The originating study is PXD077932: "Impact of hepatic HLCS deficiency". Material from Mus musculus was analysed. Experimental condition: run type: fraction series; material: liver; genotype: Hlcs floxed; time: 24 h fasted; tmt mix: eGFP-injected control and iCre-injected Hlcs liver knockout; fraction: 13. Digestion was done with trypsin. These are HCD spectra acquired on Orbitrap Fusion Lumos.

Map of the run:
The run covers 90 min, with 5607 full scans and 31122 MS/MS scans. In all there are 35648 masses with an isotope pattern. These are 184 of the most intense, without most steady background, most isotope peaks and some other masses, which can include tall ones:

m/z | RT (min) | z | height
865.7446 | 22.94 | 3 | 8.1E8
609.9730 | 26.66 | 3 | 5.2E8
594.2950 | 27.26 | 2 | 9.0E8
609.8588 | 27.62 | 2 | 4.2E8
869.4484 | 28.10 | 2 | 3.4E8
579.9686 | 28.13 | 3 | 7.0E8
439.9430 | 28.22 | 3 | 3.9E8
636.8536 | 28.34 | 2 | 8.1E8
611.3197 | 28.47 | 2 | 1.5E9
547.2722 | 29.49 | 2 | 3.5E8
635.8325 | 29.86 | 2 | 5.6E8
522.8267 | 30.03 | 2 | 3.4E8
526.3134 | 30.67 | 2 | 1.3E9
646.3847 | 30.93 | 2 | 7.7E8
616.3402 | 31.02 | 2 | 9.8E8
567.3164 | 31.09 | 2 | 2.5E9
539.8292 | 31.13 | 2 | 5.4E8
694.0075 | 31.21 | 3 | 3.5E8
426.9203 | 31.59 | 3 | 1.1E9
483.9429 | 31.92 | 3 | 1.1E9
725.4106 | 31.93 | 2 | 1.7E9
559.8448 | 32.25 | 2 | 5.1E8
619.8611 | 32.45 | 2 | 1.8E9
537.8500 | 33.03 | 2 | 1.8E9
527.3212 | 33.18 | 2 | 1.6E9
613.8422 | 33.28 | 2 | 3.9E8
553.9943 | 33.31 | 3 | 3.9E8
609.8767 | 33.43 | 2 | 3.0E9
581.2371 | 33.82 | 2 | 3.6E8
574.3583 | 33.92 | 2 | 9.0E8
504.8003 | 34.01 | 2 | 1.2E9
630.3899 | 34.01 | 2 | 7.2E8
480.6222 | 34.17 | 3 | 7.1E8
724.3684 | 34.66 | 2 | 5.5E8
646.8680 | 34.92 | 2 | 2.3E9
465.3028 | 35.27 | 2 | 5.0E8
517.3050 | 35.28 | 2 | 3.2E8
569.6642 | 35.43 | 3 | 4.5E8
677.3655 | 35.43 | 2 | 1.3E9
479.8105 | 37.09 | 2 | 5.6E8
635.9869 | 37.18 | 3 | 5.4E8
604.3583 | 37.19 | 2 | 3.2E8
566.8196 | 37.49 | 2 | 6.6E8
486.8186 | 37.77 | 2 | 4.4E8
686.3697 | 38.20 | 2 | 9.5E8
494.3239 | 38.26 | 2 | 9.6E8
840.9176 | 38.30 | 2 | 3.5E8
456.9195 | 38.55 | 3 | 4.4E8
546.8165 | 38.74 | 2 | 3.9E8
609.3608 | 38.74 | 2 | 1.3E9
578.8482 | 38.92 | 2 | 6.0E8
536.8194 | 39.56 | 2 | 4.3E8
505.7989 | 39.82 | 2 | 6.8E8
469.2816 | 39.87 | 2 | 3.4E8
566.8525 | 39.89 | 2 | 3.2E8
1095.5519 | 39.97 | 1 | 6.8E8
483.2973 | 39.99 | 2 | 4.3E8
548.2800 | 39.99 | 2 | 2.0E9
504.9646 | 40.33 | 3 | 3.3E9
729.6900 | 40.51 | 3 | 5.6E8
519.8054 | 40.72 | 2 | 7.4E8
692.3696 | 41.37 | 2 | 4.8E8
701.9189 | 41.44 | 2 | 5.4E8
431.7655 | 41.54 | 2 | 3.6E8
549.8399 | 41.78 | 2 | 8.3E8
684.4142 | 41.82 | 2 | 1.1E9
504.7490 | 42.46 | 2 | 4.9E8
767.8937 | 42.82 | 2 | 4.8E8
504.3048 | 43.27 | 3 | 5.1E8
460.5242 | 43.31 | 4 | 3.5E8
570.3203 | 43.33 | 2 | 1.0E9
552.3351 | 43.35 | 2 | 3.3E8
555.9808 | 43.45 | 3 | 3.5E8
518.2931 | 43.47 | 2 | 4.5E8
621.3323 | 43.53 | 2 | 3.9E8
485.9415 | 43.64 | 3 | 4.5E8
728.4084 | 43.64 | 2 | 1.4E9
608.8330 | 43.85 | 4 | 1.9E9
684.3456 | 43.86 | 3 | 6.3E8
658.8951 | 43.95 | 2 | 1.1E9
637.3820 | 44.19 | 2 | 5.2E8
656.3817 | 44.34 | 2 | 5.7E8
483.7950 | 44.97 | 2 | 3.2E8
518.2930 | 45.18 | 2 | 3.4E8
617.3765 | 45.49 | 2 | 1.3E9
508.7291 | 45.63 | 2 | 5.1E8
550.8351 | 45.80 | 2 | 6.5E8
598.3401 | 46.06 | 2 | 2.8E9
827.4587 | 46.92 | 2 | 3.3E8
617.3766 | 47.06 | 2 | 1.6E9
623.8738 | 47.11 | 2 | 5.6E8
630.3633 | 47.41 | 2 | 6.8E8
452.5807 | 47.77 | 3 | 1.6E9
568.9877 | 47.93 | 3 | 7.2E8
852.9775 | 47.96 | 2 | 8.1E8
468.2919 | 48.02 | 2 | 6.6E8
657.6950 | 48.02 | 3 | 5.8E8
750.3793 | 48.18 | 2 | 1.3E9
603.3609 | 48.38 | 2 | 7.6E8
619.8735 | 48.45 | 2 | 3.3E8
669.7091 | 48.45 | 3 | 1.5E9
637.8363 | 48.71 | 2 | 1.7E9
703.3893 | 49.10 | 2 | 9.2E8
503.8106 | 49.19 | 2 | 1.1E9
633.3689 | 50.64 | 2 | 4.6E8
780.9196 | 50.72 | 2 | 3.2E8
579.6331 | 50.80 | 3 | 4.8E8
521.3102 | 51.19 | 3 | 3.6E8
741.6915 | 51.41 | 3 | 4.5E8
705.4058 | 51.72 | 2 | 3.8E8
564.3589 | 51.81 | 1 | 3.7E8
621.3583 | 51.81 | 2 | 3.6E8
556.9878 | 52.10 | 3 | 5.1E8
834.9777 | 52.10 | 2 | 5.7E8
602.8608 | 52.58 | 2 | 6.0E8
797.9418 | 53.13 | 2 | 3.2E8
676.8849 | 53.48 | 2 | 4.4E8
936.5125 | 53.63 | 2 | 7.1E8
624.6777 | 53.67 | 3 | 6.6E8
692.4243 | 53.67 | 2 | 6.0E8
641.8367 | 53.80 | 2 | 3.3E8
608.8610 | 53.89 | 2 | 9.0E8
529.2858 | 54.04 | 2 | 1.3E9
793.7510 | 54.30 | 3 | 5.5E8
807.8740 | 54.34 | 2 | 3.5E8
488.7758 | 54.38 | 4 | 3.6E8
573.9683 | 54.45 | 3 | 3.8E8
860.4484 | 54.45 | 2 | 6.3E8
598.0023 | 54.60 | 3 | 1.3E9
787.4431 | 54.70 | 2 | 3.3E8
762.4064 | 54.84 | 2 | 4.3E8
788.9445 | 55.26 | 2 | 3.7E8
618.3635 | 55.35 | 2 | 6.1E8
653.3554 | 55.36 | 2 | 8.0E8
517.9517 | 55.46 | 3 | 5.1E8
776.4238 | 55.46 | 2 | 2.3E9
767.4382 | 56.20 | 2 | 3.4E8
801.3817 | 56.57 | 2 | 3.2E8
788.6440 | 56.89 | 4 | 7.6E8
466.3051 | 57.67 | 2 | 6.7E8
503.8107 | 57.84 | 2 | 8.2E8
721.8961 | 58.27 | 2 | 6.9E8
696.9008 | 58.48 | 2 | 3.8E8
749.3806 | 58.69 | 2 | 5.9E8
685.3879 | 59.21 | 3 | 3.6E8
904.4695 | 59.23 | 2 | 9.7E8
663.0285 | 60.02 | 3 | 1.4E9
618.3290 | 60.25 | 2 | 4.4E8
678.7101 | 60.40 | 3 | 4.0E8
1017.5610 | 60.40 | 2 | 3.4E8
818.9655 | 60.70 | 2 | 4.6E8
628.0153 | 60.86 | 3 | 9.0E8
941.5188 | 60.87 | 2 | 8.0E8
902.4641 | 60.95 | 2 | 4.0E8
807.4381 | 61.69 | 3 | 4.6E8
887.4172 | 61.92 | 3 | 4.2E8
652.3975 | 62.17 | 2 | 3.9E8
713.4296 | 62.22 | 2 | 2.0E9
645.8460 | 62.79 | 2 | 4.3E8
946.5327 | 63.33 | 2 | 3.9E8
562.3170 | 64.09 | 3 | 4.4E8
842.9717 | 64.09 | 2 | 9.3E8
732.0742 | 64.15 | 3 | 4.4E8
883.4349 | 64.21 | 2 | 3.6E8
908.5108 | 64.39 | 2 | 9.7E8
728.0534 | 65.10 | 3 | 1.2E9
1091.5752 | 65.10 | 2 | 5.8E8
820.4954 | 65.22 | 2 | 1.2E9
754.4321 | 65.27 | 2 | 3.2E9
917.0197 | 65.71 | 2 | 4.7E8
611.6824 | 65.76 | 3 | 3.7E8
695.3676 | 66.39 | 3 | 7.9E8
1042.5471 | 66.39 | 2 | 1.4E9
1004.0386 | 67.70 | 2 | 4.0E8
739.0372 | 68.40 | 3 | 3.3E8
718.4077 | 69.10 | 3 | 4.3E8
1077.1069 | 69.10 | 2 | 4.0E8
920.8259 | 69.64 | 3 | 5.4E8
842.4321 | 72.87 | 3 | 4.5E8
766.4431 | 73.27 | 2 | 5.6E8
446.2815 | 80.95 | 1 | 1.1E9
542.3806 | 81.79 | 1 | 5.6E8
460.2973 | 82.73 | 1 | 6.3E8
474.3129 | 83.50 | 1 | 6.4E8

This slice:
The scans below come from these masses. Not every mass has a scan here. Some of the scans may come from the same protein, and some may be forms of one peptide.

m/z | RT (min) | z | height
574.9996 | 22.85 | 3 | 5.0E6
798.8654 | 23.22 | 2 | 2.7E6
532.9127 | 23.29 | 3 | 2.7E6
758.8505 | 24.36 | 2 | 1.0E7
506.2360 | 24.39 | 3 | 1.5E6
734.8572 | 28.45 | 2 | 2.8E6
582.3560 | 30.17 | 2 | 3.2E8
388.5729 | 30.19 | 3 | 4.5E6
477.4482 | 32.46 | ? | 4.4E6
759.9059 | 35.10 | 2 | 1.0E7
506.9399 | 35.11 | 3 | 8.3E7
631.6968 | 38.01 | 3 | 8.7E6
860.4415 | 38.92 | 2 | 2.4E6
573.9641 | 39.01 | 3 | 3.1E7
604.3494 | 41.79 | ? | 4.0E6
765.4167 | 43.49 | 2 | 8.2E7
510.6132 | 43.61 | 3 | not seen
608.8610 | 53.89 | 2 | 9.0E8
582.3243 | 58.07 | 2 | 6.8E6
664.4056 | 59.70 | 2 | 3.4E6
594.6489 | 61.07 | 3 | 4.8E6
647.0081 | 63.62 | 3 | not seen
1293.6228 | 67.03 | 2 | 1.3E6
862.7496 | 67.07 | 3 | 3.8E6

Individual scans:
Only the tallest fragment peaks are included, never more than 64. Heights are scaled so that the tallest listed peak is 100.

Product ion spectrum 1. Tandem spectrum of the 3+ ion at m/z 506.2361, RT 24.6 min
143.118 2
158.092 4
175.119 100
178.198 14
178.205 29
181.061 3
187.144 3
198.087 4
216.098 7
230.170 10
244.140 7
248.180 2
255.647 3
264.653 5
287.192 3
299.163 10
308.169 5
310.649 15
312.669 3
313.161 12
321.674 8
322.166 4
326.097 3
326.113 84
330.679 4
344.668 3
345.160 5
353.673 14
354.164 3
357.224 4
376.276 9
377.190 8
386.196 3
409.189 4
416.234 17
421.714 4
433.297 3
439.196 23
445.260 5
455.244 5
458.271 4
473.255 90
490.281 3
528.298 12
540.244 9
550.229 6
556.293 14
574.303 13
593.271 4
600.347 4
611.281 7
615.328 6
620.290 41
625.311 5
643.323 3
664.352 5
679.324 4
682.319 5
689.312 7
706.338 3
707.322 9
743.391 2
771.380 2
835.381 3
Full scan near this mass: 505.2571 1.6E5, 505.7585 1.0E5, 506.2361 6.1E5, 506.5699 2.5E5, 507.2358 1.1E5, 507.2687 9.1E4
Marked peaks: 175.12 y(1) +R, 326.11 y(2) +C[Trioxidation], 439.20 y(3) +I, 540.24 y(4) +T, 611.28 y(5) +A, 682.32 y(6) +A, 287.19 b(1) +[TMT6plex]-G, 416.23 b(2) +E, 473.26 b(3) +G, 620.29 b(4) +M[Oxidation], 707.32 b(5) +S, 835.38 b(6) +Q, 158.09 y(1)-NH3, 593.27 y(5)-H2O, 455.24 b(3)-H2O, 556.29 b(4)-CH4SO, 643.32 b(5)-CH4SO, 689.31 b(5)-H2O, 771.38 b(6)-CH4SO, 445.26 a(3), 679.32 a(5), 198.09 SQ-H2O internal, 216.10 SQ internal, 230.17 cleaved tag
What it could be: {"[TMT6plex]-GEGM[Oxidation]SQAATIC[Trioxidation]R": "90%"}

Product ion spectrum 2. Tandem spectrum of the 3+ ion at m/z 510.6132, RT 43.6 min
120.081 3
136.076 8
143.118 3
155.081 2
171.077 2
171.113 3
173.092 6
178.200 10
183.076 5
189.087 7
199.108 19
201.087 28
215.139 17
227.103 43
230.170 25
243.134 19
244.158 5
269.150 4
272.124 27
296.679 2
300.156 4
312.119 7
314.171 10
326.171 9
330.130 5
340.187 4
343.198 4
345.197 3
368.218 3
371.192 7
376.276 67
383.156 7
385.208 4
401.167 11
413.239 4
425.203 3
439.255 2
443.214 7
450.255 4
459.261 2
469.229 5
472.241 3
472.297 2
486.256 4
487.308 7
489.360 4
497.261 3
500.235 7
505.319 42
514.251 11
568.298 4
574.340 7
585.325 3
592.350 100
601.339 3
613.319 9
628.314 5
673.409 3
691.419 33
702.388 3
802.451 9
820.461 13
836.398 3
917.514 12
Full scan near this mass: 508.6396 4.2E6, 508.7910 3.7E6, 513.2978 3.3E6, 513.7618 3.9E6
Marked peaks: 376.28 y(1) +K[TMT6plex], 505.32 y(2) +E, 592.35 y(3) +S, 296.68 y(3)++, 691.42 y(4) +V, 820.46 y(5) +E, 917.51 y(6) +P, 459.26 y(6)++, 243.13 b(2) +LE, 314.17 b(3) +A, 443.21 b(4) +E, 514.25 b(5) +A, 613.32 b(6) +V, 487.31 y(2)-H2O, 244.16 y(2)-H2O++, 574.34 y(3)-H2O, 673.41 y(4)-H2O, 802.45 y(5)-H2O, 450.26 y(6)-H2O++, 425.20 b(4)-H2O, 215.14 a(2), 486.26 a(5), 585.33 a(6), 143.12 AV-CO internal, 171.11 AV internal, 173.09 EA-CO internal, 183.08 EA-H2O internal, 199.11 PE-CO internal, 201.09 EA internal, 227.10 PE internal, 272.12 AEA internal, 300.16 EAV internal, 312.12 EAE-H2O internal, 326.17 VPE internal, 330.13 EAE internal, 371.19 AEAV internal, 401.17 EAEA internal, 230.17 cleaved tag
What it could be: {"LEAEAVPEVSEK[TMT6plex]": "99%"}

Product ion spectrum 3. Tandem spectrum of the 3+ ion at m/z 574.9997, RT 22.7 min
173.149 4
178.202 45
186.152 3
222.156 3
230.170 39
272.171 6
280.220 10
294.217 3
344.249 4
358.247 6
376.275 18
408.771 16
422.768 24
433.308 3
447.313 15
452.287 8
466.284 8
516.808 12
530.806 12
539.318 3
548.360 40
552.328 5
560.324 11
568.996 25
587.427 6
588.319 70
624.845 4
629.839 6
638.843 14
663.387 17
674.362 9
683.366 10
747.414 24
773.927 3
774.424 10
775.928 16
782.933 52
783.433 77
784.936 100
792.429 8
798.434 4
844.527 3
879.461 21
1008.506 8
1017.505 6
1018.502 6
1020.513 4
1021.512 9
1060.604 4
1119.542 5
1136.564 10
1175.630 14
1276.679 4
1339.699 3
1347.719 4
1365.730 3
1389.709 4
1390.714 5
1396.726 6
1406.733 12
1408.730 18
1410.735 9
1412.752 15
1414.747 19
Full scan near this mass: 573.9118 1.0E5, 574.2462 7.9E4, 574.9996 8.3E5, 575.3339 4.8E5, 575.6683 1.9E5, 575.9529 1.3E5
Marked peaks: 376.28 y(1) +K[TMT6plex], 447.31 y(2) +A, 548.36 y(3) +T, 663.39 y(4) +D, 792.43 y(5) +E, 879.46 y(6) +S, 1008.51 y(7) +E, 1136.56 y(8) +Q, 587.43 b(1) +[TMT6plex]-K[TMT6plex], 294.22 b(1)++, 358.25 b(2)++ +Q, 844.53 b(3) +E, 422.77 b(3)++, 466.28 b(4)++ +S, 1060.60 b(5) +E, 530.81 b(5)++, 1175.63 b(6) +D, 588.32 b(6)++, 1276.68 b(7) +T, 638.84 b(7)++, 1347.72 b(8) +A, 674.36 b(8)++, 774.42 y(5)-H2O, 1119.54 y(8)-NH3, 629.84 b(7)-H2O++, 569.00 prec-H2O+++, 230.17 cleaved tag
What it could be: {"[TMT6plex]-K[TMT6plex]QESEDTAK[TMT6plex]": "99%"}

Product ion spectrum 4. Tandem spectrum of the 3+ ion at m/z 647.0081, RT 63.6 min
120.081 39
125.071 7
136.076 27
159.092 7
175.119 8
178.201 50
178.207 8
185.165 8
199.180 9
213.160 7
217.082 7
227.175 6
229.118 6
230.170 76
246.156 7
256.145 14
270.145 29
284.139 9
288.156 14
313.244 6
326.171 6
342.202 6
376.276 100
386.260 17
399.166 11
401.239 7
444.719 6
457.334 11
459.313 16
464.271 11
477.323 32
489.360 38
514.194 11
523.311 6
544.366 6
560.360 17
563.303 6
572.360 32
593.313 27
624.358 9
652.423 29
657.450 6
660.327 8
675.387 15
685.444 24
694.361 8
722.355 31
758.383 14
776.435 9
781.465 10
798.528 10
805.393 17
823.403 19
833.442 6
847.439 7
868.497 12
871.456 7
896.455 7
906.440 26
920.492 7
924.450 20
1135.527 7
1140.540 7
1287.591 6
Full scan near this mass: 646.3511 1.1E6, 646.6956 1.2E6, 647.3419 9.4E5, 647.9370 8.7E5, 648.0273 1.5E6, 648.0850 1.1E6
Marked peaks: 376.28 y(1) +K[TMT6plex], 489.36 y(2) +L, 652.42 y(3) +Y, 781.47 y(4) +E, 868.50 y(5) +S, 464.27 b(2) +[TMT6plex]-AY, 593.31 b(3) +E, 722.36 b(4) +E, 823.40 b(5) +T, 924.45 b(6) +T, 1287.59 b(9) +FSE, 805.39 b(5)-H2O, 906.44 b(6)-H2O, 1140.54 b(8)-H2O, 694.36 a(4), 896.46 a(6), 217.08 SE internal, 120.08 immonium F, 136.08 immonium Y, 230.17 cleaved tag
What it could be: {"[TMT6plex]-AYEETTFSEYLK[TMT6plex]": "99%"}

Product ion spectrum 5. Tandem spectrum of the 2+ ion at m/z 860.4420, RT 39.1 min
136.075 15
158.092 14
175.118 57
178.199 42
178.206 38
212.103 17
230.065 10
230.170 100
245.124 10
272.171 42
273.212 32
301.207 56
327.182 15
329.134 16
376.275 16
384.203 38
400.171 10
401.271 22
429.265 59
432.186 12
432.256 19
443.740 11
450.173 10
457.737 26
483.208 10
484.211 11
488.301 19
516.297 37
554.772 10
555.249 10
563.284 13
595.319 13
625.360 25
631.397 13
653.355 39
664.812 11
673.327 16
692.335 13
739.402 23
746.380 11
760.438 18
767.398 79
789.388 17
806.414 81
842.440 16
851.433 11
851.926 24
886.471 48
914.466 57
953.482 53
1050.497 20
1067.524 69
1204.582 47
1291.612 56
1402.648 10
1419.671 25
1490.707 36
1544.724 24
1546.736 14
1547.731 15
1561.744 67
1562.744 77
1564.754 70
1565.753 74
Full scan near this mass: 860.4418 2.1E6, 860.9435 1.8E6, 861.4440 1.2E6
Marked peaks: 175.12 y(1) +R, 432.26 y(4) +GLS, 595.32 y(5) +Y, 806.41 y(7) +PN, 953.48 y(8) +F, 1067.52 y(9) +N, 1204.58 y(10) +H, 1291.61 y(11) +S, 1419.67 y(12) +Q, 301.21 b(1) +[TMT6plex]-A, 429.27 b(2) +Q, 516.30 b(3) +S, 653.36 b(4) +H, 767.40 b(5) +N, 914.47 b(6) +F, 457.74 b(6)++, 563.28 b(8)++ +PN, 673.33 b(10)++ +YG, 158.09 y(1)-NH3, 245.12 y(2)-NH3, 692.34 y(6)-NH3, 789.39 y(7)-NH3, 1050.50 y(9)-NH3, 1402.65 y(12)-NH3, 554.77 b(8)-NH3++, 664.81 b(10)-NH3++, 273.21 a(1), 401.27 a(2), 488.30 a(3), 625.36 a(4), 739.40 a(5), 886.47 a(6), 851.43 prec-H2O++, 851.93 prec-NH3++, 212.10 PN internal, 432.19 PNYG internal, 136.08 immonium Y, 230.17 cleaved tag
What it could be: {"[TMT6plex]-AQSHNFPNYGLSR": "99%"}

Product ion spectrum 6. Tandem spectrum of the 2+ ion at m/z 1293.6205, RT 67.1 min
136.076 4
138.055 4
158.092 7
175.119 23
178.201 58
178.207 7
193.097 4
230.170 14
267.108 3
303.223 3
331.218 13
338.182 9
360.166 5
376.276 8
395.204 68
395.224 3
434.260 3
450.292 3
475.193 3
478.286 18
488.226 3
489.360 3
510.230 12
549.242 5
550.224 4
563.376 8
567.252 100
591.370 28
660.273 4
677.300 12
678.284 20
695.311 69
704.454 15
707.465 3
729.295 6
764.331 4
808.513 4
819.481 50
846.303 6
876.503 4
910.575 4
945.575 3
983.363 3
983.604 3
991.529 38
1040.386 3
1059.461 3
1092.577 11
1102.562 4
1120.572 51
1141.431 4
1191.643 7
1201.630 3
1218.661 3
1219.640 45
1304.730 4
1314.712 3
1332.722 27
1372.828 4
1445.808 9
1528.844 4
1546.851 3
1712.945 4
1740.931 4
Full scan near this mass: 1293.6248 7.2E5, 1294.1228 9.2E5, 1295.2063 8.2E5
Marked peaks: 175.12 y(1) +R, 338.18 y(2) +Y, 395.20 y(3) +G, 510.23 y(4) +D, 567.25 y(5) +G, 695.31 y(6) +Q, 846.30 y(7) +C[Trioxidation], 983.36 y(8) +H, 1040.39 y(9) +G, 1141.43 y(10) +T, 331.22 b(1) +[TMT6plex]-T, 478.29 b(2) +F, 591.37 b(3) +L, 704.45 b(4) +L, 819.48 b(5) +D, 876.50 b(6) +G, 991.53 b(7) +D, 1120.57 b(8) +E, 1219.64 b(9) +V, 1332.72 b(10) +I, 1445.81 b(11) +I, 1546.85 b(12) +T, 1740.93 b(14) +GH, 158.09 y(1)-NH3, 549.24 y(5)-H2O, 550.22 y(5)-NH3, 677.30 y(6)-H2O, 678.28 y(6)-NH3, 1102.56 b(8)-H2O, 1201.63 b(9)-H2O, 1314.71 b(10)-H2O, 1528.84 b(12)-H2O, 303.22 a(1), 450.29 a(2), 563.38 a(3), 1092.58 a(8), 1191.64 a(9), 1304.73 a(10), 1712.95 a(14), 136.08 immonium Y, 230.17 cleaved tag
What it could be: {"[TMT6plex]-TFLLDGDEVIITGHC[Trioxidation]QGDGYR": "90%"}

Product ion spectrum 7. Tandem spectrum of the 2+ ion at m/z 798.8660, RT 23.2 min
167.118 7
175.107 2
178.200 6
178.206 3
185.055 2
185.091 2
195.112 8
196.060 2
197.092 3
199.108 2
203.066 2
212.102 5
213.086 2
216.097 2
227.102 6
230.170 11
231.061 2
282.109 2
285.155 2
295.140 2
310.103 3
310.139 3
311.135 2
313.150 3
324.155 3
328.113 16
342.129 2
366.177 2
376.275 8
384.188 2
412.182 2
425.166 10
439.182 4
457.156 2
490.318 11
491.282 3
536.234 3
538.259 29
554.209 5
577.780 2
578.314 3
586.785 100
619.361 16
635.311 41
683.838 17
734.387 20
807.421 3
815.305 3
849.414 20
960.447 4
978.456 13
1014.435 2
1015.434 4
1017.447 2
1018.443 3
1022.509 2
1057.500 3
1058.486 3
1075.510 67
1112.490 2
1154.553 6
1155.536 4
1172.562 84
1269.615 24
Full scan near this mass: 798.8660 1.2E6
Marked peaks: 376.28 y(1) +K[TMT6plex], 490.32 y(2) +N, 619.36 y(3) +E, 734.39 y(4) +D, 849.41 y(5) +D, 978.46 y(6) +E, 1075.51 y(7) +P, 538.26 y(7)++, 1172.56 y(8) +P, 586.79 y(8)++, 1269.62 y(9) +P, 635.31 y(9)++, 683.84 y(10)++ +P, 231.06 b(2) +DD, 328.11 b(3) +P, 425.17 b(4) +P, 960.45 y(6)-H2O, 1057.50 y(7)-H2O, 1058.49 y(7)-NH3, 1154.55 y(8)-H2O, 1155.54 y(8)-NH3, 577.78 y(8)-H2O++, 310.10 b(3)-H2O, 203.07 a(2), 167.12 PP-CO internal, 185.09 DP-CO internal, 195.11 PP internal, 199.11 PE-CO internal, 213.09 DP internal, 227.10 PE internal, 310.14 DPP internal, 324.16 PPE internal, 342.13 PED internal, 439.18 PPED internal, 457.16 PEDD internal, 536.23 PPPED internal, 554.21 PPEDD internal, 230.17 cleaved tag
What it could be: {"DDPPPPEDDENK[TMT6plex]": "99%"}

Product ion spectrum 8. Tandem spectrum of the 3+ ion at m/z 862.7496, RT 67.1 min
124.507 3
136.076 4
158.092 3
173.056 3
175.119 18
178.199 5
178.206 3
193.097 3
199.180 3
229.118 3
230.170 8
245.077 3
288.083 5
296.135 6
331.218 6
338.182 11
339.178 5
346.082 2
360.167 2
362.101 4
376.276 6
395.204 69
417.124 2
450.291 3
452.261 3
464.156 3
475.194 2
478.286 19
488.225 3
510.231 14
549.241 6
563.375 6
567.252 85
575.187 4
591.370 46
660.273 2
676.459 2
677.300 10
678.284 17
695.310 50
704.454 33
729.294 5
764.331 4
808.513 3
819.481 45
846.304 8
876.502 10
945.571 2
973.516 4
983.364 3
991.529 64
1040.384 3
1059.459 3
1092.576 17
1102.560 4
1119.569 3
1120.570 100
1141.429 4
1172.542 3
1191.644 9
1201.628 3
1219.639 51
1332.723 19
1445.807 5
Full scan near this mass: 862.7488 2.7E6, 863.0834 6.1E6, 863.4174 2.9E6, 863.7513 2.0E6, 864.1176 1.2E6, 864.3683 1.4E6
The same neutral mass as scan 6, at another charge and at about the same time. Recurring here: scan 6's y(3), y(4), y(5), y(6), y(7), y(8), y(9) and y(10).
Marked peaks: 175.12 y(1) +R, 338.18 y(2) +Y, 395.20 y(3) +G, 510.23 y(4) +D, 567.25 y(5) +G, 695.31 y(6) +Q, 846.30 y(7) +C[Trioxidation], 983.36 y(8) +H, 1040.38 y(9) +G, 1141.43 y(10) +T, 331.22 b(1) +[TMT6plex]-T, 478.29 b(2) +F, 591.37 b(3) +L, 704.45 b(4) +L, 819.48 b(5) +D, 876.50 b(6) +G, 991.53 b(7) +D, 1120.57 b(8) +E, 1219.64 b(9) +V, 1332.72 b(10) +I, 1445.81 b(11) +I, 158.09 y(1)-NH3, 549.24 y(5)-H2O, 677.30 y(6)-H2O, 678.28 y(6)-NH3, 973.52 b(7)-H2O, 1102.56 b(8)-H2O, 1201.63 b(9)-H2O, 450.29 a(2), 563.38 a(3), 676.46 a(4), 1092.58 a(8), 1191.64 a(9), 173.06 DG internal, 229.12 LD internal, 245.08 DE internal, 288.08 DGD internal, 296.14 TGH internal, 346.08 GHC[Trioxidation] internal, 417.12 DGDE internal, 136.08 immonium Y, 230.17 cleaved tag
What it could be: {"[TMT6plex]-TFLLDGDEVIITGHC[Trioxidation]QGDGYR": "90%"}

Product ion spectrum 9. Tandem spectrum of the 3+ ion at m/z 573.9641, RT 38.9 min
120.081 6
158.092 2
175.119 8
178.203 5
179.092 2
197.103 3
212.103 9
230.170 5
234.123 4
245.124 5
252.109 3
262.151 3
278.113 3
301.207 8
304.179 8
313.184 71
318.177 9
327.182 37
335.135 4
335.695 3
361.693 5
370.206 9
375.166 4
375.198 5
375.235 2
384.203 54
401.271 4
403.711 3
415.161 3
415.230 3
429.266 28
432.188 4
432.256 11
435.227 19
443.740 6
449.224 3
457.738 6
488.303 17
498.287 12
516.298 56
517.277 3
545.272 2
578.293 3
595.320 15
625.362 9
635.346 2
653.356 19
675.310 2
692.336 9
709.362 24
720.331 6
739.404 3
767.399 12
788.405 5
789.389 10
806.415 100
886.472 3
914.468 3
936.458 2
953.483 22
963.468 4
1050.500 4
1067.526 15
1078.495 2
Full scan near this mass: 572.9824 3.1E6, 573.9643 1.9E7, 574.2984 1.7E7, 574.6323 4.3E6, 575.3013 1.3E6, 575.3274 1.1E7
The same neutral mass as scan 5, at another charge and at about the same time. Recurring here: that scan's b(6), b(6)++, y(1), y(4), y(5), y(7), y(8) and y(9).
Marked peaks: 175.12 y(1) +R, 262.15 y(2) +S, 375.24 y(3) +L, 432.26 y(4) +G, 595.32 y(5) +Y, 709.36 y(6) +N, 806.42 y(7) +P, 403.71 y(7)++, 953.48 y(8) +F, 1067.53 y(9) +N, 301.21 b(1) +[TMT6plex]-A, 429.27 b(2) +Q, 516.30 b(3) +S, 653.36 b(4) +H, 327.18 b(4)++, 767.40 b(5) +N, 384.20 b(5)++, 914.47 b(6) +F, 457.74 b(6)++, 158.09 y(1)-NH3, 245.12 y(2)-NH3, 415.23 y(4)-NH3, 578.29 y(5)-NH3, 692.34 y(6)-NH3, 788.41 y(7)-H2O, 789.39 y(7)-NH3, 936.46 y(8)-NH3, 1050.50 y(9)-NH3, 498.29 b(3)-H2O, 635.35 b(4)-H2O, 318.18 b(4)-H2O++, 375.20 b(5)-H2O++, 449.22 b(6)-NH3++, 401.27 a(2), 488.30 a(3), 625.36 a(4), 739.40 a(5), 886.47 a(6), 212.10 PN internal, 252.11 HN internal, 278.11 NY internal, 335.14 NYG internal, 375.17 PNY internal, 432.19 PNYG internal, 545.27 PNYGL internal, 120.08 immonium F, 230.17 cleaved tag
What it could be: {"[TMT6plex]-AQSHNFPNYGLSR": "99%"}

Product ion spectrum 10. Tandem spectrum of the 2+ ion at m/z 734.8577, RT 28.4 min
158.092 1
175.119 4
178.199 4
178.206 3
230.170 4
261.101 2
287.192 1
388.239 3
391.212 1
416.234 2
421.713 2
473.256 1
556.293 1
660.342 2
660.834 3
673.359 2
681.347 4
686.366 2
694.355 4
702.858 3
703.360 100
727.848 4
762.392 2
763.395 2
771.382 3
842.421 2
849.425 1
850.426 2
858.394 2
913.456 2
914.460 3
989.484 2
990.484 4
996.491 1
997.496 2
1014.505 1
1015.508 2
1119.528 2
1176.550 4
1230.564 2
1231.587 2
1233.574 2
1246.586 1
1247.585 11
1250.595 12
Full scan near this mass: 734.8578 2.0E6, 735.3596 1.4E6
Against scan 1, this peptide measures about 47.99 Da lighter. The peaks in common include scan 1's b(1), b(2), b(3) and y(1). Shifted by that mass: that scan's y(3) to 391.21.
Marked peaks: 175.12 y(1) +R, 391.21 y(3) +IC, 762.39 y(7), 849.43 y(8) +S, 287.19 b(1) +[TMT6plex]-G, 416.23 b(2) +E, 473.26 b(3) +G, 158.09 y(1)-NH3, 261.10 y(2)-NH3, 989.48 y(10)-CH4SO, 556.29 b(4)-CH4SO, 771.38 b(6)-CH4SO, 842.42 b(7)-CH4SO, 913.46 b(8)-CH4SO, 1014.51 b(9)-CH4SO, 388.24 a(2), 702.86 prec-CH4SO++, 230.17 cleaved tag
What it could be: {"[TMT6plex]-GEGM[Oxidation]SQAATICR": "90%"}

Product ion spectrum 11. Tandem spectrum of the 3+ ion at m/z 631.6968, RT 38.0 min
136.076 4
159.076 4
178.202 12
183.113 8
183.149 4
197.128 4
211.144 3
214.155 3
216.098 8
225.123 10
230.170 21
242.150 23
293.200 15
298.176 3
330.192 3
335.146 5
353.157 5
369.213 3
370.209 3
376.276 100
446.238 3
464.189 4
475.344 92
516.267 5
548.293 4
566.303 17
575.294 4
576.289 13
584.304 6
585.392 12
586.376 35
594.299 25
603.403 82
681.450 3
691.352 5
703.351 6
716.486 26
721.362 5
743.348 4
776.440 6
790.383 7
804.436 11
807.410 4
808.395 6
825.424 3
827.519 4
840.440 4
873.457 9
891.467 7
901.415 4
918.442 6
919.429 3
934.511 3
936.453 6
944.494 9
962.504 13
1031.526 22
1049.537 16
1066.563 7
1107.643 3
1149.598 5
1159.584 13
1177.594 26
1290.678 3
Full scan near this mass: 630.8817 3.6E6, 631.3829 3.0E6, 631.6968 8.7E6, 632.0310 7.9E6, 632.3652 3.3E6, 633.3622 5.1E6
Marked peaks: 376.28 y(1) +K[TMT6plex], 475.34 y(2) +V, 603.40 y(3) +Q, 716.49 y(4) +I, 242.15 b(2) +LQ, 370.21 b(3) +Q, 594.30 b(5) +SH, 691.35 b(6) +P, 804.44 b(7) +L, 891.47 b(8) +S, 446.24 b(8)++, 962.50 b(9) +A, 1049.54 b(10) +S, 1177.59 b(11) +Q, 1290.68 b(12) +I, 585.39 y(3)-H2O, 586.38 y(3)-NH3, 827.52 y(5)-NH3, 225.12 b(2)-NH3, 576.29 b(5)-H2O, 873.46 b(8)-H2O, 944.49 b(9)-H2O, 1031.53 b(10)-H2O, 516.27 b(10)-H2O++, 1159.58 b(11)-H2O, 214.16 a(2), 566.30 a(5), 776.44 a(7), 934.51 a(9), 1149.60 a(11), 159.08 SA internal, 183.15 PL-CO internal, 211.14 PL internal, 216.10 QS internal, 298.18 PLS internal, 335.15 QSH-H2O internal, 353.16 QSH internal, 369.21 PLSA internal, 584.30 PLSASQ internal, 230.17 cleaved tag
What it could be: {"LQQSHPLSASQIQVK[TMT6plex]": "99%"}

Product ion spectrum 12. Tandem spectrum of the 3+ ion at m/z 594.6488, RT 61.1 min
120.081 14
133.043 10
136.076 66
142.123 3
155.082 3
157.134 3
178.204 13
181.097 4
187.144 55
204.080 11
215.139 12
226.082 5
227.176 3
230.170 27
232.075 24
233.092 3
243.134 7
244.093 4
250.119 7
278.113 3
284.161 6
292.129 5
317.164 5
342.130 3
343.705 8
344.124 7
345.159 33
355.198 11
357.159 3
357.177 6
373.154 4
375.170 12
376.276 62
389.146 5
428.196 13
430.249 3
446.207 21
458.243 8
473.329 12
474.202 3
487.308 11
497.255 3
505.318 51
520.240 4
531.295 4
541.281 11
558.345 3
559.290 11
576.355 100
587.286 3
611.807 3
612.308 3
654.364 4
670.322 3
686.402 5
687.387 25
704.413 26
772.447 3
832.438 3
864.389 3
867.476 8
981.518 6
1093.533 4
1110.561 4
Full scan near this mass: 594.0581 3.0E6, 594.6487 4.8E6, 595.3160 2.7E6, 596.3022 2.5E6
Marked peaks: 376.28 y(1) +K[TMT6plex], 505.32 y(2) +E, 576.36 y(3) +A, 704.41 y(4) +Q, 867.48 y(5) +Y, 981.52 y(6) +N, 1110.56 y(7) +E, 215.14 b(2) +TI, 375.17 b(3) +C[Carbamidomethyl], 446.21 b(4) +A, 559.29 b(5) +I, 487.31 y(2)-H2O, 558.35 y(3)-H2O, 686.40 y(4)-H2O, 687.39 y(4)-NH3, 343.71 y(4)-H2O++, 1093.53 y(7)-NH3, 832.44 y(12)-NH3++, 357.16 b(3)-H2O, 428.20 b(4)-H2O, 541.28 b(5)-H2O, 654.36 b(6)-H2O, 187.14 a(2), 531.30 a(5), 204.08 C[Carbamidomethyl]A-CO internal, 226.08 EN-H2O internal, 227.18 IL internal, 232.08 C[Carbamidomethyl]A internal, 243.13 LE internal, 244.09 EN internal, 250.12 NY-CO internal, 278.11 NY internal, 292.13 YQ internal, 345.16 IC[Carbamidomethyl]A internal, 357.18 LEN internal, 458.24 IC[Carbamidomethyl]AI internal, 520.24 LENY internal, 133.04 immonium C(cam), 136.08 immonium Y, 230.17 cleaved tag
What it could be: {"TIC[Carbamidomethyl]AILENYQAEK[TMT6plex]": "99%"}

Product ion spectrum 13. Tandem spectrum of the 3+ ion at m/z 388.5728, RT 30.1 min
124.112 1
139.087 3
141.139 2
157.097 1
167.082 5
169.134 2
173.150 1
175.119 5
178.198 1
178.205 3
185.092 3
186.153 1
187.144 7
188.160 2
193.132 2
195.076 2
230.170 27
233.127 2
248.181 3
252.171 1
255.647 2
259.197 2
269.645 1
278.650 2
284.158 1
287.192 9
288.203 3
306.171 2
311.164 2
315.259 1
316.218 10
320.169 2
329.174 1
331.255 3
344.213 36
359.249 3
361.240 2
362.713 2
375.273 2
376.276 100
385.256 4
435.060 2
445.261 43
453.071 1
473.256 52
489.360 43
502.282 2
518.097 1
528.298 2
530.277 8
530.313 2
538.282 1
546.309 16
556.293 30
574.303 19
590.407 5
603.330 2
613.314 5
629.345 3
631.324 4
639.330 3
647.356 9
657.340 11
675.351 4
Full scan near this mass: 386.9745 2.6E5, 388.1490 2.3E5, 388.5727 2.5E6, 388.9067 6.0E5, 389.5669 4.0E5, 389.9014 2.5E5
Marked peaks: 376.28 y(1) +K[TMT6plex], 489.36 y(2) +L, 590.41 y(3) +T, 287.19 b(1) +[TMT6plex]-G, 344.21 b(2) +G, 473.26 b(3) +E, 574.30 b(4) +T, 675.35 b(5) +T, 359.25 y(1)-NH3, 556.29 b(4)-H2O, 657.34 b(5)-H2O, 259.20 a(1), 316.22 a(2), 445.26 a(3), 546.31 a(4), 647.36 a(5), 230.17 cleaved tag
What it could be: {"[TMT6plex]-GGETTLK[TMT6plex]": "99%"}

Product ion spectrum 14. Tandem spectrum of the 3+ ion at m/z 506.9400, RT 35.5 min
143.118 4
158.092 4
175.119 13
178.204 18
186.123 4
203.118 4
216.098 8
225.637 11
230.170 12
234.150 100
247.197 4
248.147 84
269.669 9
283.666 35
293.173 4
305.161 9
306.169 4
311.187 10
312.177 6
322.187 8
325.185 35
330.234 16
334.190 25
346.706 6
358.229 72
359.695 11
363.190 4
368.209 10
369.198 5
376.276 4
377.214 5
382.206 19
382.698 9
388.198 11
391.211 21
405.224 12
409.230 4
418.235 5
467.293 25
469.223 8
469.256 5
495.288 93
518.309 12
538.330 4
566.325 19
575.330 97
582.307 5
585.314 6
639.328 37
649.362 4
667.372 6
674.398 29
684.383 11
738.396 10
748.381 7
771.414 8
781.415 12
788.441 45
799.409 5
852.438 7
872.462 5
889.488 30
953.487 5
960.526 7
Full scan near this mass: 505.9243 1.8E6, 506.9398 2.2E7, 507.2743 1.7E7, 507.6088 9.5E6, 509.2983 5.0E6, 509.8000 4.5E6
Marked peaks: 175.12 y(1) +R, 322.19 y(2) +F, 469.22 y(3) +M[Oxidation], 582.31 y(4) +I, 639.33 y(5) +G, 738.40 y(6) +V, 852.44 y(7) +N, 953.49 y(8) +T, 358.23 b(1) +[TMT6plex]-Q, 495.29 b(2) +H, 248.15 b(2)++, 566.33 b(3) +A, 283.67 b(3)++, 667.37 b(4) +T, 334.19 b(4)++, 781.42 b(5) +N, 391.21 b(5)++, 469.26 b(7)++ +VG, 158.09 y(1)-NH3, 305.16 y(2)-NH3, 405.22 y(3)-CH4SO, 518.31 y(4)-CH4SO, 575.33 y(5)-CH4SO, 674.40 y(6)-CH4SO, 788.44 y(7)-CH4SO, 889.49 y(8)-CH4SO, 960.53 y(9)-CH4SO, 649.36 b(4)-H2O, 325.19 b(4)-H2O++, 382.21 b(5)-H2O++, 382.70 b(5)-NH3++, 330.23 a(1), 467.29 a(2), 538.33 a(3), 216.10 TN internal, 230.17 cleaved tag
What it could be: {"[TMT6plex]-QHATNVGIM[Oxidation]FR": "99%"}

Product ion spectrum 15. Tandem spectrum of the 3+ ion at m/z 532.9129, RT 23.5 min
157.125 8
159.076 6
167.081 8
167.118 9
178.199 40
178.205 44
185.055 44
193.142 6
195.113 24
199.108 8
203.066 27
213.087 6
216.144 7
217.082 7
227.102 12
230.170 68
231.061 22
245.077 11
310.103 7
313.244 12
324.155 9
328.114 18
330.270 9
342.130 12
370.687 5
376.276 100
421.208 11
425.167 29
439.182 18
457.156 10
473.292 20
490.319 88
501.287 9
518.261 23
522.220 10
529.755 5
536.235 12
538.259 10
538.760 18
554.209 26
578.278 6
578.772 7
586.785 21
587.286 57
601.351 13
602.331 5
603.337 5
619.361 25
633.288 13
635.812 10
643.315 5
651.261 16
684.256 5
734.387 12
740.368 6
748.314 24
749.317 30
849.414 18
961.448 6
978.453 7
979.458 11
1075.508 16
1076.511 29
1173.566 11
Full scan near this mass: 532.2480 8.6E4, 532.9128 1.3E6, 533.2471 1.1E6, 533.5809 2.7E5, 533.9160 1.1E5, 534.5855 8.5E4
Same neutral mass as scan 7, at another charge and at about the same time. Shared peaks include that scan's y(2), y(3), y(4), y(5), y(6), y(7), y(7)++ and y(8)++.
Marked peaks: 376.28 y(1) +K[TMT6plex], 490.32 y(2) +N, 619.36 y(3) +E, 734.39 y(4) +D, 849.41 y(5) +D, 978.45 y(6) +E, 1075.51 y(7) +P, 538.26 y(7)++, 586.79 y(8)++ +P, 231.06 b(2) +DD, 328.11 b(3) +P, 425.17 b(4) +P, 522.22 b(5) +P, 748.31 b(7) +PE, 473.29 y(2)-NH3, 601.35 y(3)-H2O, 602.33 y(3)-NH3, 310.10 b(3)-H2O, 203.07 a(2), 167.12 PP-CO internal, 195.11 PP internal, 199.11 PE-CO internal, 213.09 DP internal, 217.08 ED-CO internal, 227.10 PE internal, 245.08 ED internal, 324.16 PPE internal, 342.13 PED internal, 421.21 PPPE internal, 439.18 PPED internal, 457.16 PEDD internal, 518.26 PPPPE internal, 536.24 PPPED internal, 554.21 PPEDD internal, 633.29 PPPPED internal, 651.26 PPPEDD internal, 230.17 cleaved tag
What it could be: {"DDPPPPEDDENK[TMT6plex]": "99%"}

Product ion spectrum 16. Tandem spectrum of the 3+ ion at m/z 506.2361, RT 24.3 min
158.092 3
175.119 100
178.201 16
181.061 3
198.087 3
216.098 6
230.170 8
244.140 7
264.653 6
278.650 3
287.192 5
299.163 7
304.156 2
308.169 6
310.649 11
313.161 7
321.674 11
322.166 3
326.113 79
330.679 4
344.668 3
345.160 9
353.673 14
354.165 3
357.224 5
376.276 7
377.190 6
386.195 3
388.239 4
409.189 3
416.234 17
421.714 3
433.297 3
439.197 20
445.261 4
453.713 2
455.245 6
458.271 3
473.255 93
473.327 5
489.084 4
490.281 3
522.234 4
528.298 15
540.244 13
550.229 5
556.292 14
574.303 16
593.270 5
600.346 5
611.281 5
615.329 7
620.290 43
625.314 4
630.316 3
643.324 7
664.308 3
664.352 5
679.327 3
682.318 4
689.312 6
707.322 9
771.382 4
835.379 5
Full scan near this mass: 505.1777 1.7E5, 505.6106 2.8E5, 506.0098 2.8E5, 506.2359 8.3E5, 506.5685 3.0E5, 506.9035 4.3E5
The same precursor as scan 1 and at about the same time. Shared peaks include that scan's b(5), b(6), y(1), y(2), y(3), y(4), y(5) and y(6).
Marked peaks: 175.12 y(1) +R, 326.11 y(2) +C[Trioxidation], 439.20 y(3) +I, 540.24 y(4) +T, 611.28 y(5) +A, 682.32 y(6) +A, 287.19 b(1) +[TMT6plex]-G, 416.23 b(2) +E, 473.26 b(3) +G, 620.29 b(4) +M[Oxidation], 707.32 b(5) +S, 835.38 b(6) +Q, 158.09 y(1)-NH3, 522.23 y(4)-H2O, 593.27 y(5)-H2O, 664.31 y(6)-H2O, 455.25 b(3)-H2O, 556.29 b(4)-CH4SO, 643.32 b(5)-CH4SO, 689.31 b(5)-H2O, 771.38 b(6)-CH4SO, 388.24 a(2), 445.26 a(3), 679.33 a(5), 198.09 SQ-H2O internal, 216.10 SQ internal, 230.17 cleaved tag
What it could be: {"[TMT6plex]-GEGM[Oxidation]SQAATIC[Trioxidation]R": "90%"}

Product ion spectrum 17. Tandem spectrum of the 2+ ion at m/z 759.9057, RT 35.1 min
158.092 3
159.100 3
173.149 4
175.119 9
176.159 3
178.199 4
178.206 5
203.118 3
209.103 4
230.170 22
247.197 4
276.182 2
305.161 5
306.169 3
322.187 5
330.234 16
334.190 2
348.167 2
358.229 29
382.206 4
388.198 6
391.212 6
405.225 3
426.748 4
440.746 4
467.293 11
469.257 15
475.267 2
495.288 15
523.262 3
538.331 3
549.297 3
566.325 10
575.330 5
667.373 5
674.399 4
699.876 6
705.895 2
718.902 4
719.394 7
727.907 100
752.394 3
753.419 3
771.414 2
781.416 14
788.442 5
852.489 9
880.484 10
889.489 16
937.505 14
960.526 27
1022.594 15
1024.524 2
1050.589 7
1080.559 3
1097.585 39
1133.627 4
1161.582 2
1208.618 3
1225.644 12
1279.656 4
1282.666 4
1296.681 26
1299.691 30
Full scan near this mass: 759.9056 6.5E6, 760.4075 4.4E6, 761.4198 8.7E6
Same neutral mass as scan 14, in a different charge state and at about the same time. Shared peaks include scan 14's b(2), b(3), b(4), b(5), b(5)++, b(7)++, y(1) and y(2).
Marked peaks: 175.12 y(1) +R, 322.19 y(2) +F, 1024.52 y(9), 1161.58 y(10) +H, 358.23 b(1) +[TMT6plex]-Q, 495.29 b(2) +H, 566.33 b(3) +A, 667.37 b(4) +T, 781.42 b(5) +N, 391.21 b(5)++, 880.48 b(6) +V, 440.75 b(6)++, 937.51 b(7) +G, 469.26 b(7)++, 1050.59 b(8) +I, 158.09 y(1)-NH3, 305.16 y(2)-NH3, 405.23 y(3)-CH4SO, 575.33 y(5)-CH4SO, 674.40 y(6)-CH4SO, 788.44 y(7)-CH4SO, 889.49 y(8)-CH4SO, 960.53 y(9)-CH4SO, 1097.59 y(10)-CH4SO, 549.30 b(3)-NH3, 382.21 b(5)-H2O++, 1133.63 b(9)-CH4SO, 330.23 a(1), 467.29 a(2), 538.33 a(3), 753.42 a(5), 852.49 a(6), 1022.59 a(8), 727.91 prec-CH4SO++, 230.17 cleaved tag
What it could be: {"[TMT6plex]-QHATNVGIM[Oxidation]FR": "99%"}

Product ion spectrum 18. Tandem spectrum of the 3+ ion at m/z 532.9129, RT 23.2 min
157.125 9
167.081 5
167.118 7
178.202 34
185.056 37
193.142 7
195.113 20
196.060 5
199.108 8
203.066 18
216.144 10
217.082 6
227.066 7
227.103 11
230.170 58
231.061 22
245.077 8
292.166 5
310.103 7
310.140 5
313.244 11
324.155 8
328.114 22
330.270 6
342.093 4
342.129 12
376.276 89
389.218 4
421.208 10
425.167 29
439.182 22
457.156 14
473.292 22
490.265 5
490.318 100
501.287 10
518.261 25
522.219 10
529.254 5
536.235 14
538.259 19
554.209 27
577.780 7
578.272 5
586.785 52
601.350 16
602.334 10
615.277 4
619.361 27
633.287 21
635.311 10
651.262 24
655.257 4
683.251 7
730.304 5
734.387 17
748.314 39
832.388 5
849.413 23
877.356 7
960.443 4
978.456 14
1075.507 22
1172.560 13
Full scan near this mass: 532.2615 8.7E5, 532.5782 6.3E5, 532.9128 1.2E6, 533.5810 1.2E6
The same precursor as scan 15 and at about the same time. Recurring here: that scan's y(2), y(3), y(4), y(5), y(6), y(7), y(7)++ and y(8)++.
Marked peaks: 376.28 y(1) +K[TMT6plex], 490.32 y(2) +N, 619.36 y(3) +E, 734.39 y(4) +D, 849.41 y(5) +D, 978.46 y(6) +E, 1075.51 y(7) +P, 538.26 y(7)++, 1172.56 y(8) +P, 586.79 y(8)++, 635.31 y(9)++ +P, 231.06 b(2) +DD, 328.11 b(3) +P, 425.17 b(4) +P, 522.22 b(5) +P, 748.31 b(7) +PE, 473.29 y(2)-NH3, 601.35 y(3)-H2O, 602.33 y(3)-NH3, 832.39 y(5)-NH3, 960.44 y(6)-H2O, 529.25 y(7)-H2O++, 577.78 y(8)-H2O++, 578.27 y(8)-NH3++, 310.10 b(3)-H2O, 730.30 b(7)-H2O, 203.07 a(2), 167.12 PP-CO internal, 195.11 PP internal, 199.11 PE-CO internal, 217.08 ED-CO internal, 227.07 ED-H2O internal, 227.10 PE internal, 245.08 ED internal, 292.17 PPP internal, 310.14 DPP internal, 324.16 PPE internal, 342.13 PED internal, 389.22 PPPP internal, 421.21 PPPE internal, 439.18 PPED internal, 457.16 PEDD internal, 518.26 PPPPE internal, 536.24 PPPED internal, 554.21 PPEDD internal, 633.29 PPPPED internal, 651.26 PPPEDD internal, 683.25 PPEDDE internal, 230.17 cleaved tag
What it could be: {"DDPPPPEDDENK[TMT6plex]": "99%"}

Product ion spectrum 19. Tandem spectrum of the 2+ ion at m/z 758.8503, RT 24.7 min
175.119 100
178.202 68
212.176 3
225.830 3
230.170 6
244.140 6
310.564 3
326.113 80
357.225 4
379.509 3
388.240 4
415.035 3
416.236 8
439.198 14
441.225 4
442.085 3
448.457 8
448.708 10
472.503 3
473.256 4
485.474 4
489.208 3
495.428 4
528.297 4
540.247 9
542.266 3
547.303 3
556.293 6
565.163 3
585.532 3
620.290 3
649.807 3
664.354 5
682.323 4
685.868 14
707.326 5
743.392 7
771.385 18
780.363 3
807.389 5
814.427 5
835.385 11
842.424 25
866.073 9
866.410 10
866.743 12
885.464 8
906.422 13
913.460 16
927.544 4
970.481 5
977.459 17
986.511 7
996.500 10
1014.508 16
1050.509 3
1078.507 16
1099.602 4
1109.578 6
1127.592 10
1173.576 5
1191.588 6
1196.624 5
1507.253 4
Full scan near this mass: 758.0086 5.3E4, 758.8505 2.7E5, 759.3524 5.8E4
The same neutral mass as scan 1, in a different charge state and at about the same time. Shared peaks include that scan's b(4), b(5), b(6), y(1), y(2), y(3), y(4) and y(6).
Marked peaks: 175.12 y(1) +R, 326.11 y(2) +C[Trioxidation], 439.20 y(3) +I, 540.25 y(4) +T, 682.32 y(6) +AA, 416.24 b(2) +[TMT6plex]-GE, 473.26 b(3) +G, 620.29 b(4) +M[Oxidation], 707.33 b(5) +S, 835.39 b(6) +Q, 906.42 b(7) +A, 977.46 b(8) +A, 1078.51 b(9) +T, 1191.59 b(10) +I, 556.29 b(4)-CH4SO, 771.39 b(6)-CH4SO, 842.42 b(7)-CH4SO, 913.46 b(8)-CH4SO, 1014.51 b(9)-CH4SO, 1127.59 b(10)-CH4SO, 1173.58 b(10)-H2O, 388.24 a(2), 807.39 a(6), 1050.51 a(9), 230.17 cleaved tag
What it could be: {"[TMT6plex]-GEGM[Oxidation]SQAATIC[Trioxidation]R": "90%"}

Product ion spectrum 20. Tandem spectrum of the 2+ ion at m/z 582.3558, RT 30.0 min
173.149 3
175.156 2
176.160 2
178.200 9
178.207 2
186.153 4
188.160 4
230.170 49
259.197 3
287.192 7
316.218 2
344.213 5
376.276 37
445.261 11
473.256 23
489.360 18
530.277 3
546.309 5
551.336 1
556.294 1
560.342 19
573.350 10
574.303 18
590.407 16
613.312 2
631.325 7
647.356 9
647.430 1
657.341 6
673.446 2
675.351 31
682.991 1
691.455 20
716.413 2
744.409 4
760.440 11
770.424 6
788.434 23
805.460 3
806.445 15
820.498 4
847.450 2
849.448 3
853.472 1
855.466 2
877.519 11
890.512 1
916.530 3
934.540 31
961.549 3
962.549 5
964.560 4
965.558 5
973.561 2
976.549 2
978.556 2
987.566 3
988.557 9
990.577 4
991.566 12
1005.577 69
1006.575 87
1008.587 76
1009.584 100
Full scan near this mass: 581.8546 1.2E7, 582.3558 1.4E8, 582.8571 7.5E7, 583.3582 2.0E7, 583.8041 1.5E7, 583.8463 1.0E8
Same neutral mass as scan 13, in a different charge state and at about the same time. The peaks in common include scan 13's b(1), b(2), b(3), b(4), b(5), y(1), y(2) and y(3).
Marked peaks: 376.28 y(1) +K[TMT6plex], 489.36 y(2) +L, 590.41 y(3) +T, 691.46 y(4) +T, 820.50 y(5) +E, 877.52 y(6) +G, 287.19 b(1) +[TMT6plex]-G, 344.21 b(2) +G, 473.26 b(3) +E, 574.30 b(4) +T, 675.35 b(5) +T, 788.43 b(6) +L, 673.45 y(4)-H2O, 556.29 b(4)-H2O, 657.34 b(5)-H2O, 770.42 b(6)-H2O, 259.20 a(1), 316.22 a(2), 445.26 a(3), 546.31 a(4), 647.36 a(5), 760.44 a(6), 573.35 prec-H2O++, 230.17 cleaved tag
What it could be: {"[TMT6plex]-GGETTLK[TMT6plex]": "99%"}

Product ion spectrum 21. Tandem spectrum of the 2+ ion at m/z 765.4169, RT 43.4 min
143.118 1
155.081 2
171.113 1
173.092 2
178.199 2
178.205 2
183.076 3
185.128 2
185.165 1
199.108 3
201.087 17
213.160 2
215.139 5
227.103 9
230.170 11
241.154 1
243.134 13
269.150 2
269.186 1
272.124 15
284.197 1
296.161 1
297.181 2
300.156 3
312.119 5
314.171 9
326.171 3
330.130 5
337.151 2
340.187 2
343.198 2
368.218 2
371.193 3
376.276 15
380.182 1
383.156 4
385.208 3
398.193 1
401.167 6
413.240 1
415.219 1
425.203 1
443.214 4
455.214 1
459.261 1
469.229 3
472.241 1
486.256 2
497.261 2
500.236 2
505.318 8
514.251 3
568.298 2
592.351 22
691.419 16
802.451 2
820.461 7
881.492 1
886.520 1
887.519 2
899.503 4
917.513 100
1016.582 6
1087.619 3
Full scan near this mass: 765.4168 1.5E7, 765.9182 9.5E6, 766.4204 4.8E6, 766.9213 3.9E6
The same neutral mass as scan 2, at another charge and at about the same time. Recurring here: scan 2's b(5), y(1), y(2), y(3), y(4), y(5), y(6) and y(6)++.
Marked peaks: 376.28 y(1) +K[TMT6plex], 505.32 y(2) +E, 592.35 y(3) +S, 691.42 y(4) +V, 820.46 y(5) +E, 917.51 y(6) +P, 459.26 y(6)++, 1016.58 y(7) +V, 1087.62 y(8) +A, 243.13 b(2) +LE, 314.17 b(3) +A, 443.21 b(4) +E, 514.25 b(5) +A, 802.45 y(5)-H2O, 899.50 y(6)-H2O, 296.16 b(3)-H2O, 425.20 b(4)-H2O, 215.14 a(2), 415.22 a(4), 486.26 a(5), 143.12 AV-CO internal, 171.11 AV internal, 173.09 EA-CO internal, 183.08 EA-H2O internal, 199.11 PE-CO internal, 201.09 EA internal, 227.10 PE internal, 272.12 AEA internal, 300.16 EAV internal, 312.12 EAE-H2O internal, 326.17 VPE internal, 330.13 EAE internal, 371.19 AEAV internal, 401.17 EAEA internal, 230.17 cleaved tag
What it could be: {"LEAEAVPEVSEK[TMT6plex]": "99%"}

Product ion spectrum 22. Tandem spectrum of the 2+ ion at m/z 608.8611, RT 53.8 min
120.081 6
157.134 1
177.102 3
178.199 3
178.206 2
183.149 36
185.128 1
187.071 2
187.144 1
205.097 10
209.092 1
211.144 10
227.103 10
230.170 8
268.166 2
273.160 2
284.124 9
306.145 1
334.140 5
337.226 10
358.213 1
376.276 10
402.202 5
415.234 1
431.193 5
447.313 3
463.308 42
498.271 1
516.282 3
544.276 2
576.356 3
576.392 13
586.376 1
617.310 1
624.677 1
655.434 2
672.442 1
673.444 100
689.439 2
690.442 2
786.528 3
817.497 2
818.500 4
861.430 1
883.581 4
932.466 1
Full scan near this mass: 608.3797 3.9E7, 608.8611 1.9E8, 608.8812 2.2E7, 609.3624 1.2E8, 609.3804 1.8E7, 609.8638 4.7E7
Marked peaks: 376.28 y(1) +K[TMT6plex], 463.31 y(2) +S, 576.39 y(3) +I, 673.44 y(4) +P, 337.23 y(4)++, 786.53 y(5) +I, 883.58 y(6) +P, 205.10 b(2) +FG, 334.14 b(3) +E, 431.19 b(4) +P, 544.28 b(5) +I, 655.43 y(4)-H2O, 177.10 a(2), 306.15 a(3), 516.28 a(5), 183.15 PI-CO internal, 187.07 GE internal, 209.09 EP-H2O internal, 211.14 PI internal, 227.10 EP internal, 284.12 GEP internal, 120.08 immonium F, 230.17 cleaved tag
What it could be: {"FGEPIPISK[TMT6plex]": "99%"}

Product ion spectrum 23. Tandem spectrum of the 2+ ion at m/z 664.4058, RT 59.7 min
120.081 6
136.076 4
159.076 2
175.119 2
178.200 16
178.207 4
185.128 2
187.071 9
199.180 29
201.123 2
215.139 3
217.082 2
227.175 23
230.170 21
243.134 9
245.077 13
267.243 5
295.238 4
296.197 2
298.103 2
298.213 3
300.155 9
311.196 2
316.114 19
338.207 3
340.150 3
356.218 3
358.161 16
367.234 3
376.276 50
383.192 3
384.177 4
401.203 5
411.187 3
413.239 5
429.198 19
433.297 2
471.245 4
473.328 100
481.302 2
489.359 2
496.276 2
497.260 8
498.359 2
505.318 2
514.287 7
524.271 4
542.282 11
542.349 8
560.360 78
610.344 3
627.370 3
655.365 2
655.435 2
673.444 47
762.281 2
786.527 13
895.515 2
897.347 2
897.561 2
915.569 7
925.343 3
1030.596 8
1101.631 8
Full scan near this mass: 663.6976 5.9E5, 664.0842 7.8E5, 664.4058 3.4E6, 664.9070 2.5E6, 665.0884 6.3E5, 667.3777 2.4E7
Marked peaks: 376.28 y(1) +K[TMT6plex], 473.33 y(2) +P, 560.36 y(3) +S, 673.44 y(4) +I, 786.53 y(5) +L, 915.57 y(6) +E, 1030.60 y(7) +D, 1101.63 y(8) +A, 227.18 b(2) +LL, 298.21 b(3) +A, 413.24 b(4) +D, 542.28 b(5) +E, 655.37 b(6) +L, 542.35 y(3)-H2O, 655.44 y(4)-H2O, 897.56 y(6)-H2O, 524.27 b(5)-H2O, 199.18 a(2), 514.29 a(5), 627.37 a(6), 159.08 AD-CO internal, 185.13 LA internal, 187.07 AD internal, 201.12 IS internal, 215.14 EL-CO internal, 217.08 DE-CO internal, 243.13 EL internal, 245.08 DE internal, 298.10 ADE-H2O internal, 300.16 LAD internal, 316.11 ADE internal, 338.21 ELI-H2O internal, 340.15 DEL-H2O internal, 356.22 ELI internal, 358.16 DEL internal, 429.20 LADE internal, 471.25 DELI internal, 230.17 cleaved tag
What it could be: {"LLADELISPK[TMT6plex]": "99%"}

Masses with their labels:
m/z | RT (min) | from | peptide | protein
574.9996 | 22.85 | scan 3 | [TMT6plex]-K[TMT6plex]QESEDTAK[TMT6plex] | Ptpn6
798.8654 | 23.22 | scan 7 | DDPPPPEDDENK[TMT6plex] | Skp1
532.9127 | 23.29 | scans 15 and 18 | DDPPPPEDDENK[TMT6plex] | Skp1
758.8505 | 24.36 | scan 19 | [TMT6plex]-GEGM[Oxidation]SQAATIC[Trioxidation]R | Fah
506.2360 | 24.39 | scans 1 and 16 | [TMT6plex]-GEGM[Oxidation]SQAATIC[Trioxidation]R | Fah
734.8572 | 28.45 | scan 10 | [TMT6plex]-GEGM[Oxidation]SQAATICR | Fah
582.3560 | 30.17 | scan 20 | [TMT6plex]-GGETTLK[TMT6plex] | Ndrg2
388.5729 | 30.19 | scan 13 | [TMT6plex]-GGETTLK[TMT6plex] | Ndrg2
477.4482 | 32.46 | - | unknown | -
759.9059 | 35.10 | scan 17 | [TMT6plex]-QHATNVGIM[Oxidation]FR | Fah
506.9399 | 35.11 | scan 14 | [TMT6plex]-QHATNVGIM[Oxidation]FR | Fah
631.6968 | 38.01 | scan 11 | LQQSHPLSASQIQVK[TMT6plex] | Sptan1
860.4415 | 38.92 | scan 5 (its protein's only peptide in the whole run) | [TMT6plex]-AQSHNFPNYGLSR | Hdhd3 (rests on one peptide)
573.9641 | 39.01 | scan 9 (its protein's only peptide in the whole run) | [TMT6plex]-AQSHNFPNYGLSR | Hdhd3 (rests on one peptide)
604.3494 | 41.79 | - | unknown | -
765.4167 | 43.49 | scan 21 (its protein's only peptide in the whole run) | LEAEAVPEVSEK[TMT6plex] | Glrx3 (rests on one peptide)
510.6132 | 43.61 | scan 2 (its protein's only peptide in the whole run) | LEAEAVPEVSEK[TMT6plex] | Glrx3 (rests on one peptide)
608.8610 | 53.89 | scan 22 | FGEPIPISK[TMT6plex] | Fah
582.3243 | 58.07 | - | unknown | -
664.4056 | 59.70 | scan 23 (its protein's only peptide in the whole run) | LLADELISPK[TMT6plex] | Phkb (rests on one peptide)
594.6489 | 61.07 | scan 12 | TIC[Carbamidomethyl]AILENYQAEK[TMT6plex] | Sars1
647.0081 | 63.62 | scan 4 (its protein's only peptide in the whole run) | [TMT6plex]-AYEETTFSEYLK[TMT6plex] | Chm (rests on one peptide)
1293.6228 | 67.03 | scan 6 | [TMT6plex]-TFLLDGDEVIITGHC[Trioxidation]QGDGYR | Fah
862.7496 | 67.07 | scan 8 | [TMT6plex]-TFLLDGDEVIITGHC[Trioxidation]QGDGYR | Fah

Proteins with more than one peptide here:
- Scans 1, 6, 8, 10, 14, 16, 17, 19 and 22: 4 peptides of Fumarylacetoacetase (Fah, P35505). These scans cover residues 132-142, 212-220, 305-316 and 382-402 of its 419 residues.